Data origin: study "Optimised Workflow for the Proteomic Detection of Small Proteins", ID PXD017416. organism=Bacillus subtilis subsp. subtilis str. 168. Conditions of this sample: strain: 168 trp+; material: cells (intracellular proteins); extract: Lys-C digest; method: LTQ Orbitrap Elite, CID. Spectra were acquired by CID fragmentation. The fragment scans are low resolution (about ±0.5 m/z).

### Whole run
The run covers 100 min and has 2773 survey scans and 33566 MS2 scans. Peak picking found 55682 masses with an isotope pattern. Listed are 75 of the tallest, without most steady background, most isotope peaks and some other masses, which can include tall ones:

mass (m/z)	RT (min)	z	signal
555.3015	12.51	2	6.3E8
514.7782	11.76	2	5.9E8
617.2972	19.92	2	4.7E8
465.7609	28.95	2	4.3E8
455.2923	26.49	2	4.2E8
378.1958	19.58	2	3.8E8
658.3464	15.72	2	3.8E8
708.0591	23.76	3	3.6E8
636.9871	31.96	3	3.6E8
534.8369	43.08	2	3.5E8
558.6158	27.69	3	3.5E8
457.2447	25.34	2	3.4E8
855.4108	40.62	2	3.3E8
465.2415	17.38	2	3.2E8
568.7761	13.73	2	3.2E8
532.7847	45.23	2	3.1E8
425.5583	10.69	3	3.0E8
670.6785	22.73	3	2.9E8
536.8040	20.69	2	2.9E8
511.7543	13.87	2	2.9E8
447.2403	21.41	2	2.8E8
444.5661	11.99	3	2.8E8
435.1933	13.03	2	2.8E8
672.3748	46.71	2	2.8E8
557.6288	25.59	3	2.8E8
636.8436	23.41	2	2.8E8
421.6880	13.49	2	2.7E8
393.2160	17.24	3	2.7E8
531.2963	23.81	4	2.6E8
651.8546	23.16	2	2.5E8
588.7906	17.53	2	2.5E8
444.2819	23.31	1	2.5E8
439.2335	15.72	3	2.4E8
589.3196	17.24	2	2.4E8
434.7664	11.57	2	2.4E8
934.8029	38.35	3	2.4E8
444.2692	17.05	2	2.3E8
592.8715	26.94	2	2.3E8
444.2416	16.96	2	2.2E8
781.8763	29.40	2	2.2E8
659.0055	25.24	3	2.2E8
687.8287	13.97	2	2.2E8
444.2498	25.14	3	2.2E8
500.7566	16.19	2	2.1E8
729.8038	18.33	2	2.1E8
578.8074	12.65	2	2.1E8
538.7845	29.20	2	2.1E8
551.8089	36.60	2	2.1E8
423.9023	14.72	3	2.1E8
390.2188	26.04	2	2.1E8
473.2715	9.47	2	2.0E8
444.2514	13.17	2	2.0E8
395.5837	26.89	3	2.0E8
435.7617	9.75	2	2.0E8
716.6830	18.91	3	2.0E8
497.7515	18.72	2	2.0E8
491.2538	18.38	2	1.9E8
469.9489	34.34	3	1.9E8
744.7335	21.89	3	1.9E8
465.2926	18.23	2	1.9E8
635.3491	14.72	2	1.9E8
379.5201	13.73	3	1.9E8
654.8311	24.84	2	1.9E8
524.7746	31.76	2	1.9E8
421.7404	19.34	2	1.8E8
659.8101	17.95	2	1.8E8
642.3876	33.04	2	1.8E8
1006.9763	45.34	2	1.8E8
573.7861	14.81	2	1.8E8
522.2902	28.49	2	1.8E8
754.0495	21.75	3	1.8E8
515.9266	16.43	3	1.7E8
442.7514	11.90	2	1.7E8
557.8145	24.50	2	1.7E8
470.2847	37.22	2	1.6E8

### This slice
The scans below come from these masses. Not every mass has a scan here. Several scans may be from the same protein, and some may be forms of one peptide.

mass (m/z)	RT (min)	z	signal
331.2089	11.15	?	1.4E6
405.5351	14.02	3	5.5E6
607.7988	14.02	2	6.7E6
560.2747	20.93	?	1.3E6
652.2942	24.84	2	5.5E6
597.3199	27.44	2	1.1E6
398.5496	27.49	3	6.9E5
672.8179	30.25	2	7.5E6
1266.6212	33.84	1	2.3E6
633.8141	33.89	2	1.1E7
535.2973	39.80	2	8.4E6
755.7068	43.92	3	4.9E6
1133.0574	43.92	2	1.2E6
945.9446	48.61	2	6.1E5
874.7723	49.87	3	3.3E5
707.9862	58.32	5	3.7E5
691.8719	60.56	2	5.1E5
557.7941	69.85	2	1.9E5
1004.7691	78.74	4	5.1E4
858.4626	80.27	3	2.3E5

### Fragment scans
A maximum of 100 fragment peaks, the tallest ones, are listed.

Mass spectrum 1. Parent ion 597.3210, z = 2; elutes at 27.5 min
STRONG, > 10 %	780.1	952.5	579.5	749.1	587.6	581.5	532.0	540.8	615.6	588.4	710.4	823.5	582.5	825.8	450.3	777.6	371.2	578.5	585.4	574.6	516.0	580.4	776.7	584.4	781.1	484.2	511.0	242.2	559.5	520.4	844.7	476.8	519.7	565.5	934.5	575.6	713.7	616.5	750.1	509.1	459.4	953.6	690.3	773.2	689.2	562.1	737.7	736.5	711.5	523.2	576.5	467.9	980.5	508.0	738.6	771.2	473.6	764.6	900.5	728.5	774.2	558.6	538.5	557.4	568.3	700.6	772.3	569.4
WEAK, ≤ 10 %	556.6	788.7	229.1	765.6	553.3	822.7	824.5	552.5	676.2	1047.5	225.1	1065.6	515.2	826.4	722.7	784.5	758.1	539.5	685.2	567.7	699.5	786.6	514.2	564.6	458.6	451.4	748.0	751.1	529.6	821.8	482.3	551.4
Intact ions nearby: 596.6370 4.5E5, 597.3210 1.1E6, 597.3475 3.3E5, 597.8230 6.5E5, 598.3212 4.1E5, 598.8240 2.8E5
Fragment annotation:
  225.1 b2-NH3
  242.2 b2
  371.2 b3
  450.3 y3
  451.4 y3 isotope
  484.2 b4
  540.8 y8^2+
  579.5 y4
  580.4 y4 isotope
  710.4 y5
  711.5 y5 isotope
  823.5 y6
  824.5 y6 isotope
  900.5 b7
  952.5 y7
  953.6 y7 isotope
  1047.5 b8
Matches:
- IQELMERFK	secure, 99%
From: Succinate dehydrogenase flavoprotein subunit (sdhA, P08065)

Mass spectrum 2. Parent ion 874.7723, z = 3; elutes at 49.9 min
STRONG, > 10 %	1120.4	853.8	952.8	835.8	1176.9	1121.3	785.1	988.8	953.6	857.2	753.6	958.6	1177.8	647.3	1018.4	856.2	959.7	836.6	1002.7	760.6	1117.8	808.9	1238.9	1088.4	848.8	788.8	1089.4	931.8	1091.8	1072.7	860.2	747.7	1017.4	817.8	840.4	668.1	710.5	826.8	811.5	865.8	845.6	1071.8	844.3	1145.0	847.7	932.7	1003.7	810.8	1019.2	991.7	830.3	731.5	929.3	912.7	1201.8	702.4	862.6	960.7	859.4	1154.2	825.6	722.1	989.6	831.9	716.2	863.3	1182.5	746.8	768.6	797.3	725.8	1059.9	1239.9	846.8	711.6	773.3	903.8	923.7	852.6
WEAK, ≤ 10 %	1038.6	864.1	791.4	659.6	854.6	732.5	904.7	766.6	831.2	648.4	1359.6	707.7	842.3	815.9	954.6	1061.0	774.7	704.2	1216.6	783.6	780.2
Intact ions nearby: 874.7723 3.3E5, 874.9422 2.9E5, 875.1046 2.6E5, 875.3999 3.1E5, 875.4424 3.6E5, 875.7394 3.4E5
Fragment annotation:
  647.3 y7
  648.4 y7 isotope
  704.2 b13^2+
  753.6 b14^2+
  760.6 y8
  785.1 y22^3+
  835.8 y16^2+
  952.8 y18^2+
  988.8 b18^2+
  1002.7 y10
  1003.7 y10 isotope
  1017.4 b19^2+
  1018.4 y19^2+
  1091.8 y20^2+
  1117.8 y11
  1120.4 y21^2+
  1176.9 y22^2+
  1216.6 y12
  1238.9 b24^2+
Matches:
- GNVLGM[+15.9949]MPHPERAVDELLGSADGLK	favoured, 75%
- GNVLGMM[+15.9949]PHPERAVDELLGSADGLK	outside chance, 25%
The doubt is over which residue is modified.
From: Phosphoribosylformylglycinamidine synthase subunit PurQ (purQ, P12041)

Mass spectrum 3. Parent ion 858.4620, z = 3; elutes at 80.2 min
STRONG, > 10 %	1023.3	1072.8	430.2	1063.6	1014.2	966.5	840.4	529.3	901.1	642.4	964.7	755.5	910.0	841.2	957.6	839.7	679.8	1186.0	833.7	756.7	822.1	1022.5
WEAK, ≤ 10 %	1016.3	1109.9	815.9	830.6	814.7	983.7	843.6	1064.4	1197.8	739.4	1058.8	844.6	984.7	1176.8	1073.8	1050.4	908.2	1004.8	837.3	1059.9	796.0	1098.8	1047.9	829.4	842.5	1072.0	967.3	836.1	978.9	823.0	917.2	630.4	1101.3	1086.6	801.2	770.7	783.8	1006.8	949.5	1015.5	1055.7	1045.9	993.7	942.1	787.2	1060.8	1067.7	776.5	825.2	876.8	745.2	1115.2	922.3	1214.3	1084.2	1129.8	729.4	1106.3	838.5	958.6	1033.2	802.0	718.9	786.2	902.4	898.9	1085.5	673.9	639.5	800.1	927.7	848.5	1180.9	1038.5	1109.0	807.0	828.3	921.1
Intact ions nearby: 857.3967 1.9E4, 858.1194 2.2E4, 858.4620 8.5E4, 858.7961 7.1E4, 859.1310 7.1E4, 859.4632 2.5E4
Fragment annotation:
  430.2 y4
  529.3 y5
  642.4 y6
  679.8 b12-H2O^2+
  755.5 y7
  901.1 b16-H2O^2+
  910.0 b16^2+
  957.6 b17-H2O^2+
  966.5 b17^2+
  1022.5 y18^2+
  1023.3 b18^2+
  1063.6 b19-H2O^2+
  1072.8 b19^2+
  1176.8 b21-H2O^2+ or b10
  1186.0 b21^2+
Matches:
- IGEETFRTLETVVDDILLVPEGK	secure, 99%
From: L-threonine dehydratase biosynthetic IlvA (ilvA, P37946)

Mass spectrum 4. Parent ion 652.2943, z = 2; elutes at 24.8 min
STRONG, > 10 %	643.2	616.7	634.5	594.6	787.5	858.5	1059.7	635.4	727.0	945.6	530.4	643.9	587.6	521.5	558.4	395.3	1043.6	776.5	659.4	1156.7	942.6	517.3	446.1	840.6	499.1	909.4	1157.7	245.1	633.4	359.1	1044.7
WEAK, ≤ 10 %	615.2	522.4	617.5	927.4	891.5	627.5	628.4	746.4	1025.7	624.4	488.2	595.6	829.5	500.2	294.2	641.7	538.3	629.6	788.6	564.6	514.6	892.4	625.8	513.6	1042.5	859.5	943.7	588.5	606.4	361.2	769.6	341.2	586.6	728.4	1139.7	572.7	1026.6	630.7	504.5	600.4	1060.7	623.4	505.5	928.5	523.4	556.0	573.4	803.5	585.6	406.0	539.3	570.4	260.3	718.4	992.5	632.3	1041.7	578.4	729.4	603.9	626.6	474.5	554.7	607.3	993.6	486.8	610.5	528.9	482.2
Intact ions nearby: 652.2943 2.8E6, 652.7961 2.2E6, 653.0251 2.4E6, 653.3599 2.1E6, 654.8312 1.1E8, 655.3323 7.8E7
Fragment annotation:
  245.1 b2
  294.2 y2
  341.2 b3-H2O
  359.1 b3
  395.3 y3
  446.1 b4
  499.1 b5-H2O
  517.3 b5
  530.4 y9^2+
  558.4 y4
  594.6 y10^2+
  643.2 prec-H2O^2+
  659.4 y5
  728.4 b7-H2O
  746.4 b7
  769.6 y6-H2O
  787.5 y6
  788.6 y6 isotope
  840.6 y7-H2O
  858.5 y7
  859.5 y7 isotope
  891.5 b8-H2O
  909.4 b8
  927.4 y8-H2O
  945.6 y8
  992.5 b9-H2O
  1042.5 y9-NH3
  1059.7 y9
  1060.7 y9 isotope
  1139.7 b10-H2O
Matches:
- DENSAQTYTFK	secure, 99%
From: Dihydrolipoyl dehydrogenase (pdhD, P21880)

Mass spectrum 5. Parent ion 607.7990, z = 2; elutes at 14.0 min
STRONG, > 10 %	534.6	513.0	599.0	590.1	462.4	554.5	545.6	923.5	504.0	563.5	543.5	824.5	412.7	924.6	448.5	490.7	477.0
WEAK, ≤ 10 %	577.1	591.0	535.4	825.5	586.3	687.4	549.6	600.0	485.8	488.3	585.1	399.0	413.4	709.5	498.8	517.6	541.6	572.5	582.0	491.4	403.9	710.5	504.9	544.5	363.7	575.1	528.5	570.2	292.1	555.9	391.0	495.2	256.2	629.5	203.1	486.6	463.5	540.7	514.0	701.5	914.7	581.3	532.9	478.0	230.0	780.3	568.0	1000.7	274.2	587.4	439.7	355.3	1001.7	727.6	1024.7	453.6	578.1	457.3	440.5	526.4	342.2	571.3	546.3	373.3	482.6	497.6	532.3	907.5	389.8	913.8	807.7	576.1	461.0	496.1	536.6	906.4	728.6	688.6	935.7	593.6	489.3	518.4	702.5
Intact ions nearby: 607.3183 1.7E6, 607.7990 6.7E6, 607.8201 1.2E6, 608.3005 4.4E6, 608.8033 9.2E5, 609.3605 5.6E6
Fragment annotation:
  274.2 y3-H2O
  292.1 y3
  412.7 b6^2+
  457.3 b3
  462.4 b7^2+
  513.0 b8^2+
  563.5 b9^2+
  586.3 b4
  587.4 b4 isotope
  599.0 prec-H2O^2+
  629.5 y6
  687.4 b5
  688.6 b5 isotope
  824.5 b6
  825.5 b6 isotope
  923.5 b7
  924.6 b7 isotope
  1024.7 b8
Matches:
- NWRETHVTTA	secure, 99%
From: Phosphoribosylformylglycinamidine synthase subunit PurQ (purQ, P12041)

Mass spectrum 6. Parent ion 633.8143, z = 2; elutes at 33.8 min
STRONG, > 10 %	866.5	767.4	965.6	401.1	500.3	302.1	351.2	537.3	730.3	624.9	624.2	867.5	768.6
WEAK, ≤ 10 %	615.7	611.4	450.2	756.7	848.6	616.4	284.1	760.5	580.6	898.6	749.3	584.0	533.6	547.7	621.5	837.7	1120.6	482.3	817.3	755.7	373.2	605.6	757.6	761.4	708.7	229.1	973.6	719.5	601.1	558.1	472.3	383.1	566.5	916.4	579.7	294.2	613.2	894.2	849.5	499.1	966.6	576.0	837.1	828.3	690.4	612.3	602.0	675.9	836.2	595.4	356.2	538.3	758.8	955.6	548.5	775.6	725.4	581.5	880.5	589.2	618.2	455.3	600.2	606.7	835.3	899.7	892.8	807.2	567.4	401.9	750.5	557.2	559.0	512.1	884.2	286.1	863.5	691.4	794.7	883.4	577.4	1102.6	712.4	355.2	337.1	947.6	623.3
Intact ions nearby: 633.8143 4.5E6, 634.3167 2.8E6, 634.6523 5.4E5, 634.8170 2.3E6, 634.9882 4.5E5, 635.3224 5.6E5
Fragment annotation:
  284.1 b3-H2O
  294.2 y2
  302.1 b3
  351.2 y3
  373.2 a4
  383.1 b4-H2O
  401.1 b4
  450.2 y4
  472.3 a5
  482.3 b5-H2O
  500.3 b5
  537.3 y5
  538.3 y5 isotope
  611.4 b6-H2O
  612.3 b6-H2O isotope
  624.9 prec-H2O^2+
  730.3 b7
  767.4 y7
  768.6 y7 isotope
  817.3 b8
  866.5 y8
  867.5 y8 isotope
  916.4 b9
  965.6 y9
  966.6 y9 isotope
  1120.6 b11
Matches:
- DGEVVETSVGFK	secure, 99%
From: Thioredoxin (trxA, P14949)

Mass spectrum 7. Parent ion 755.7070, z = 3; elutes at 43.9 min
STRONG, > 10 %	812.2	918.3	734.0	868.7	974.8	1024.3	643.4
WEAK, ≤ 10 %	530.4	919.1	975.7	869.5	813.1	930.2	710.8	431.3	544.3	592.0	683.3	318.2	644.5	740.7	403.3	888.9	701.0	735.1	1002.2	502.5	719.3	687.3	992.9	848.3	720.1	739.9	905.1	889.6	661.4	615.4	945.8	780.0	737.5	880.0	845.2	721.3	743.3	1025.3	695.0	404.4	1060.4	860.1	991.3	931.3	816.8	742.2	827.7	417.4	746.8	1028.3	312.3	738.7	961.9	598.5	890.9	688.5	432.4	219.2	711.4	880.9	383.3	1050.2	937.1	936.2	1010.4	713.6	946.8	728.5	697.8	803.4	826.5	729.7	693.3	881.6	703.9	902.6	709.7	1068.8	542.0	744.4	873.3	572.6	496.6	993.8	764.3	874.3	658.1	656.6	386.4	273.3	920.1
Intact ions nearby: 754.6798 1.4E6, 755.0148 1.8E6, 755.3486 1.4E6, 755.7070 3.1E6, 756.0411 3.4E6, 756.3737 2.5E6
Fragment annotation:
  318.2 b3
  403.3 a4
  431.3 b4
  432.4 b4 isotope
  530.4 b5
  643.4 b6
  644.5 b6 isotope
  740.7 b7
  812.2 y14^2+
  868.7 y15^2+
  918.3 y16^2+
  974.8 y17^2+
  1024.3 y18^2+
Matches:
- FAVIVLPGSNC[+57.0215]DIDM[+15.9949]YHAVK	secure, 98%
From: Phosphoribosylformylglycinamidine synthase subunit PurQ (purQ, P12041)

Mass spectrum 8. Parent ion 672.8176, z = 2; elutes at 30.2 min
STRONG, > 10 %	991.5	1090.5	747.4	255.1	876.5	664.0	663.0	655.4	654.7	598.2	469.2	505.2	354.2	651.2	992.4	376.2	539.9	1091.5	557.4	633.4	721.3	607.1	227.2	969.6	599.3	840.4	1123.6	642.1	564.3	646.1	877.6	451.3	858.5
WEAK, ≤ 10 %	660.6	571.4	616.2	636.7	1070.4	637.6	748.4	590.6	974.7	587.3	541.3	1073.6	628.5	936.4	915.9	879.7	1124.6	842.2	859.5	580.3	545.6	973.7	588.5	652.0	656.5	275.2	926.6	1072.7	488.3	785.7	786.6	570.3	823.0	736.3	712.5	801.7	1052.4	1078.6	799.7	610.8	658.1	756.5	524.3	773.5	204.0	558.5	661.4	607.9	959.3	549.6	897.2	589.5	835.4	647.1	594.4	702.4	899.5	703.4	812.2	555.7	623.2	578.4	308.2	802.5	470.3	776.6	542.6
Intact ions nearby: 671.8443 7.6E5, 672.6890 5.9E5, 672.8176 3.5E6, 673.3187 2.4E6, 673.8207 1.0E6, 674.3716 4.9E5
Fragment annotation:
  227.2 a2
  255.1 b2
  275.2 y3
  354.2 b3
  376.2 y4
  451.3 b4-H2O
  469.2 b4
  470.3 b4 isotope
  505.2 y5
  570.3 a5
  580.3 b5-H2O
  598.2 b5
  599.3 b5 isotope
  633.4 y6
  664.0 prec-H2O^2+
  747.4 y7
  748.4 y7 isotope
  840.4 b7
  876.5 y8
  877.6 y8 isotope
  969.6 b8
  991.5 y9
  992.4 y9 isotope
  1052.4 b9-H2O
  1070.4 b9
  1090.5 y10
  1091.5 y10 isotope
  1123.6 b10-H2O
Matches:
- [+26.0157]-IDVDENQETAGK	favoured, 80%
From: Thioredoxin (trxA, P14949), if the peptide is right

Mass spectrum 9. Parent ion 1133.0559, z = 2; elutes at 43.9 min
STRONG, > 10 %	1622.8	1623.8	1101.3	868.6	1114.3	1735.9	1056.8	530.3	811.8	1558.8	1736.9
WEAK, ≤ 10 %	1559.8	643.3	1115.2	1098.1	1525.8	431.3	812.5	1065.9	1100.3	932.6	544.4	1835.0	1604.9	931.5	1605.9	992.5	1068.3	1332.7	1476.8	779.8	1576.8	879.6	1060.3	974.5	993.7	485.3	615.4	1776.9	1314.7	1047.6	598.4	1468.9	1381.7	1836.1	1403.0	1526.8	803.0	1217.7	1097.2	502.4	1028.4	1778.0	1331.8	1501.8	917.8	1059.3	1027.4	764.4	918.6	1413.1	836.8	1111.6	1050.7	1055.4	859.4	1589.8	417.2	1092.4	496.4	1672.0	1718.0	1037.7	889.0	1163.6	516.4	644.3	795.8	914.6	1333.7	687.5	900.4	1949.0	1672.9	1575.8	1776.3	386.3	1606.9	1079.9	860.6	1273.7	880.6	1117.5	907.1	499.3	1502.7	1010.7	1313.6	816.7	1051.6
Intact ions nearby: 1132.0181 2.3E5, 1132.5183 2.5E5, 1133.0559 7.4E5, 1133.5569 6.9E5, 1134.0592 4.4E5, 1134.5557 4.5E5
Same neutral mass as scan 7, in a different charge state and at about the same time. Shared peaks include that scan's b4, b5, b6, y14^2+ and y15^2+.
Fragment annotation:
  431.3 b4
  502.4 a5
  530.3 b5
  615.4 a6
  643.3 b6
  644.3 b6 isotope
  764.4 y6
  811.8 y14^2+
  868.6 y15^2+
  879.6 y7
  880.6 y7 isotope
  992.5 y8
  1273.7 b12
  1381.7 y11
  1468.9 y12
  1501.8 b14
  1502.7 b14 isotope
  1525.8 y13
  1526.8 y13 isotope
  1622.8 y14
  1623.8 y14 isotope
  1735.9 y15
  1736.9 y15 isotope
  1835.0 y16
  1836.1 y16 isotope
  1949.0 b17
Matches:
- FAVIVLPGSNC[+57.0215]DIDM[+15.9949]YHAVK	secure, 98%
From: Phosphoribosylformylglycinamidine synthase subunit PurQ (purQ, P12041)

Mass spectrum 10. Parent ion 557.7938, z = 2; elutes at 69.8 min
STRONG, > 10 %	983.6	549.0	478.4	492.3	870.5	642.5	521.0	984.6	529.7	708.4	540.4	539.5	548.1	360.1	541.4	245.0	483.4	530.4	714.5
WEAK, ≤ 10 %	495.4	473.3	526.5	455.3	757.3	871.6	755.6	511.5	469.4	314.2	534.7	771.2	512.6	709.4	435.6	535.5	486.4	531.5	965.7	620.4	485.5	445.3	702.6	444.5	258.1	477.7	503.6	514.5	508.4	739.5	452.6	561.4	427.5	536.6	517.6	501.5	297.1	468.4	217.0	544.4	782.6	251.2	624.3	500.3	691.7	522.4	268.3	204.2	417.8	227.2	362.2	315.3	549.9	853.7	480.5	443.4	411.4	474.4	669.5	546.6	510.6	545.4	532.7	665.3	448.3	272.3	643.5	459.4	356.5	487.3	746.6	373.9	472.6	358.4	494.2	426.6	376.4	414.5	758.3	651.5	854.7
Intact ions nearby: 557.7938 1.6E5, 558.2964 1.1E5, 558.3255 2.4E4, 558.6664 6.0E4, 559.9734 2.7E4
Fragment annotation:
  217.0 a2
  245.0 b2
  360.1 b3
  455.3 b4-H2O
  473.3 b4
  474.4 b4 isotope
  492.3 b8^2+
  495.4 y4
  549.0 prec-H2O^2+
  620.4 b5
  642.5 y5
  643.5 y5 isotope
  755.6 y6
  757.3 b6
  758.3 b6 isotope
  870.5 y7
  871.6 y7 isotope
  983.6 b8
  984.6 b8 isotope
Matches:
- DEDLFHLLI	secure, 99%
From: L-threonine dehydratase biosynthetic IlvA (ilvA, P37946)

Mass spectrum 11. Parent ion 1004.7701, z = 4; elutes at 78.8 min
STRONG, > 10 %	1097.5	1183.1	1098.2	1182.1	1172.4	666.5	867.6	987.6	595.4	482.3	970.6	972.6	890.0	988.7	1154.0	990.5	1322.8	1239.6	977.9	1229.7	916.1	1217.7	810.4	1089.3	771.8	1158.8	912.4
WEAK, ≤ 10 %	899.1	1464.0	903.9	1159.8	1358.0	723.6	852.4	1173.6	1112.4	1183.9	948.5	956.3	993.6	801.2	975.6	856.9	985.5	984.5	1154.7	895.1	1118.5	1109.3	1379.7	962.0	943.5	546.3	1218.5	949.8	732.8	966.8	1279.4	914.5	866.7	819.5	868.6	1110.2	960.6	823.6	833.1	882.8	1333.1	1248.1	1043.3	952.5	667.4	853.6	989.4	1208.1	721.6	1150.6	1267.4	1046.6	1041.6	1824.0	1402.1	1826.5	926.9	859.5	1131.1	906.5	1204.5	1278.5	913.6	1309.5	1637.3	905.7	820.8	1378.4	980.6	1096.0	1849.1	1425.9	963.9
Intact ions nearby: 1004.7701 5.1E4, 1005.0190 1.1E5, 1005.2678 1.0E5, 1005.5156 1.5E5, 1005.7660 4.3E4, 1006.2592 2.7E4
Fragment annotation:
  482.3 b5
  546.3 y5
  595.4 b6
  666.5 b7
  667.4 b7 isotope
  810.4 y7
  852.4 b9
  853.6 b9 isotope
  867.6 y8
  868.6 y8 isotope
  948.5 y9-H2O
  987.6 b20-H2O^2+
  1097.5 y21^2+
  1154.0 y22^2+
  1182.1 y23^2+
  1229.7 y24-H2O^2+
  1824.0 b18
Matches:
- [+26.0157]-IAAEAIAGEPAEIDYLGIPAVVFSEPELASVGYTEAQAK	uncertain, 40%
From: Dihydrolipoyl dehydrogenase (pdhD, P21880), if the peptide is right

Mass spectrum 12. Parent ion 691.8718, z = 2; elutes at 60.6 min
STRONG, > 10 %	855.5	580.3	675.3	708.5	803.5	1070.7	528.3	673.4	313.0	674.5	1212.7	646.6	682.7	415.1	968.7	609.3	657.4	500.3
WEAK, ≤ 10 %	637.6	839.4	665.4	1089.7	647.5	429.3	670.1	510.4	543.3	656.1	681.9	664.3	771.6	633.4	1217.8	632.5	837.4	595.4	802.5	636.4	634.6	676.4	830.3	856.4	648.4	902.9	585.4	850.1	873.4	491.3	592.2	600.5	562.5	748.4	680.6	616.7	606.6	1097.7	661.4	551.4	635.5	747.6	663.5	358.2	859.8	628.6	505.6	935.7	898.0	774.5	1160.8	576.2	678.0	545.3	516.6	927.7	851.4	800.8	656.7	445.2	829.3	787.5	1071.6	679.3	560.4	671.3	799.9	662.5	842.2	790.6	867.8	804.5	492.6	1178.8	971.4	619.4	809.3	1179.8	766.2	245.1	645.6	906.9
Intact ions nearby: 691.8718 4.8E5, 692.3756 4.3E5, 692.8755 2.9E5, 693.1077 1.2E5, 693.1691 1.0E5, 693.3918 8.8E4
Fragment annotation:
  313.0 y2
  415.1 b4
  500.3 a5
  510.4 b5-H2O
  528.3 b5
  580.3 y5
  609.3 b11^2+
  657.4 b6-H2O
  675.3 b6
  676.4 b6 isotope
  682.7 prec-H2O^2+
  708.5 y6
  803.5 b7
  804.5 b7 isotope
  855.5 y7
  856.4 y7 isotope
  968.7 y8
  1070.7 b10
  1071.6 b10 isotope
  1097.7 y9
  1212.7 y10
  1217.8 b11
Matches:
- AVDEIFKPGLFF	secure, 99%
From: Phosphoribosylamine--glycine ligase (purD, P12039)

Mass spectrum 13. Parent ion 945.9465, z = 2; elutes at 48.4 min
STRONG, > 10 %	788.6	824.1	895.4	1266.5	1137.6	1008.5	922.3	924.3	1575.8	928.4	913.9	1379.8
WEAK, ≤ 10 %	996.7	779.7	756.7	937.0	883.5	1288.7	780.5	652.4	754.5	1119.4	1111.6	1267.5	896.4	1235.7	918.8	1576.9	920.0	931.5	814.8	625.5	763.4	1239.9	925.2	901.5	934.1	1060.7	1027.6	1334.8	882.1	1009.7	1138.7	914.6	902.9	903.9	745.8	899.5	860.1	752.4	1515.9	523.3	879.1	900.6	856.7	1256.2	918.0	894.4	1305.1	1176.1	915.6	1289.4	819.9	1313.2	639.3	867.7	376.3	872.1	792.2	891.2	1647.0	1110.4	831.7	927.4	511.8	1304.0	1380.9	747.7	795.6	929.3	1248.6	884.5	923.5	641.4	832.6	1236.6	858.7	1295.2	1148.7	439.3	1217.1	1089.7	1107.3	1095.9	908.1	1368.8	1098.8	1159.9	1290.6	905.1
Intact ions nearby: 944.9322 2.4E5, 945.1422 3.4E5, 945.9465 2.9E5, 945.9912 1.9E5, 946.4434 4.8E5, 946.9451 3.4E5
Fragment annotation:
  376.3 y3
  523.3 y4
  625.5 b6
  652.4 y5
  754.5 b7
  763.4 y6-NH3
  779.7 y13-H2O^2+
  780.5 y6
  788.6 y13^2+
  824.1 y14^2+
  883.5 b8
  884.5 b8 isotope
  895.4 y7
  896.4 y7 isotope
  996.7 b9
  1008.5 y8
  1009.7 y8 isotope
  1111.6 b10
  1137.6 y9
  1138.7 y9 isotope
  1248.6 y10-H2O
  1266.5 y10
  1267.5 y10 isotope
  1368.8 b12
  1379.8 y11
  1380.9 y11 isotope
  1515.9 b13
  1575.8 y13
  1576.9 y13 isotope
Matches:
- MIAPVLEELDQEM[+15.9949]GD[+57.0215]K	favoured, 70%
From: Thioredoxin (trxA, P14949), if the peptide is right

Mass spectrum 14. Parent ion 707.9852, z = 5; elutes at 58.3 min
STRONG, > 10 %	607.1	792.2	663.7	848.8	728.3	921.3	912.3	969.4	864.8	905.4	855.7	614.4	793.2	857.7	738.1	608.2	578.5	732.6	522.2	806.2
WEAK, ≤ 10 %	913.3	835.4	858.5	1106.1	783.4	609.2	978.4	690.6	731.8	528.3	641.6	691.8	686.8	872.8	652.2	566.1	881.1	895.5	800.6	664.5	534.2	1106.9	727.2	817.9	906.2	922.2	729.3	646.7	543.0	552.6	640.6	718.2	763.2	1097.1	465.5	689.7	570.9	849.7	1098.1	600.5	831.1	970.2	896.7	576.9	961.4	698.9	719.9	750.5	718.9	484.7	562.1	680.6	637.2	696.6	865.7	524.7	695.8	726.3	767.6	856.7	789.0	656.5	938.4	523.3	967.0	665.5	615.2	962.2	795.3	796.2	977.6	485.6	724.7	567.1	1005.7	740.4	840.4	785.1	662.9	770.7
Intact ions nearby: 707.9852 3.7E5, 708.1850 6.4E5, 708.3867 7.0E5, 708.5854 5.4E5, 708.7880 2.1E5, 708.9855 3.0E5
Fragment annotation:
  578.5 y10^2+
  607.1 y11^2+
  663.7 y12^2+
  728.3 y13^2+
  806.2 y21^3+
  835.4 b9-NH3
  848.8 y15^2+
  864.8 b17^2+
  905.4 y16^2+
  921.3 b18^2+
  969.4 y17^2+
  1106.1 b21^2+
Matches:
- QAAAEGKPVLGVC[+57.0215]NGFQILQELGLLPGAMRRNK	secure, 99%
From: Phosphoribosylformylglycinamidine synthase subunit PurQ (purQ, P12041)

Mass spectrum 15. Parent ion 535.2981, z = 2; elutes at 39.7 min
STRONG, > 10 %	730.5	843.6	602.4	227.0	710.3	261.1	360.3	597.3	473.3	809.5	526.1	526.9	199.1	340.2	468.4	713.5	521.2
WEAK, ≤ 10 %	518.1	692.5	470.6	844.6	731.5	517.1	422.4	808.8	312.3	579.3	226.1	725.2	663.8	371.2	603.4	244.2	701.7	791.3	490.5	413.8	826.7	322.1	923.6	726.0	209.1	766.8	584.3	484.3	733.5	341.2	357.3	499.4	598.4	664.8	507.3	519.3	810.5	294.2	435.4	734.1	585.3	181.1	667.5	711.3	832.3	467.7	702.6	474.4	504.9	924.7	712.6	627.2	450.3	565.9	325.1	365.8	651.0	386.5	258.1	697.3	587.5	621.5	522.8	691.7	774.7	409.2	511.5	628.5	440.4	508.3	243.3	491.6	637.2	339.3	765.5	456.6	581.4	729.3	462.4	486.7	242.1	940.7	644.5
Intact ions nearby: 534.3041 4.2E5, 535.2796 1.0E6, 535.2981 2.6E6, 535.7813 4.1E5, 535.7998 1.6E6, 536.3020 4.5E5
Fragment annotation: no assignments
Matches: unidentified

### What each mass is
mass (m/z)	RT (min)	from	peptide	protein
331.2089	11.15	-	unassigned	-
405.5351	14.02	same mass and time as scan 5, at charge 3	NWRETHVTTA	purQ
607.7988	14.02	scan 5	NWRETHVTTA	purQ
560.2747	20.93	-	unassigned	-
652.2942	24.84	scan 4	DENSAQTYTFK	pdhD
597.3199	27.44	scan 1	IQELMERFK	sdhA
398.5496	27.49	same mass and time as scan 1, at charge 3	IQELMERFK	sdhA
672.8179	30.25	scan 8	[+26.0157]-IDVDENQETAGK (uncertain)	trxA, if the peptide is right
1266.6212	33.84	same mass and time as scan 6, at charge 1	DGEVVETSVGFK	trxA
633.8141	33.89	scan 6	DGEVVETSVGFK	trxA
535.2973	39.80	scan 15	unassigned	-
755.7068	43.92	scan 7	FAVIVLPGSNC[+57.0215]DIDM[+15.9949]YHAVK	purQ
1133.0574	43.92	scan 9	FAVIVLPGSNC[+57.0215]DIDM[+15.9949]YHAVK	purQ
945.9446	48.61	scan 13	MIAPVLEELDQEM[+15.9949]GD[+57.0215]K (uncertain)	trxA, if the peptide is right
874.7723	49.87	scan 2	GNVLGM[+15.9949]MPHPERAVDELLGSADGLK (site uncertain)	purQ
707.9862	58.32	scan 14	QAAAEGKPVLGVC[+57.0215]NGFQILQELGLLPGAMRRNK	purQ
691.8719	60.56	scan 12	AVDEIFKPGLFF	purD
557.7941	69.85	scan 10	DEDLFHLLI	ilvA
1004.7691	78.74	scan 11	[+26.0157]-IAAEAIAGEPAEIDYLGIPAVVFSEPELASVGYTEAQAK (only a guess)	pdhD, if the peptide is right
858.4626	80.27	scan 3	IGEETFRTLETVVDDILLVPEGK	ilvA

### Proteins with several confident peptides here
- Scans 2, 5, 7, 9 and 14: 4 peptides of Phosphoribosylformylglycinamidine synthase subunit PurQ (purQ, P12041). These scans cover residues 3-22, 74-106, 186-210 and 218-227 of its 227 residues.
- Scans 3 and 10: 2 peptides of L-threonine dehydratase biosynthetic IlvA (ilvA, P37946). These scans cover residues 249-271 and 414-422 of its 422 residues.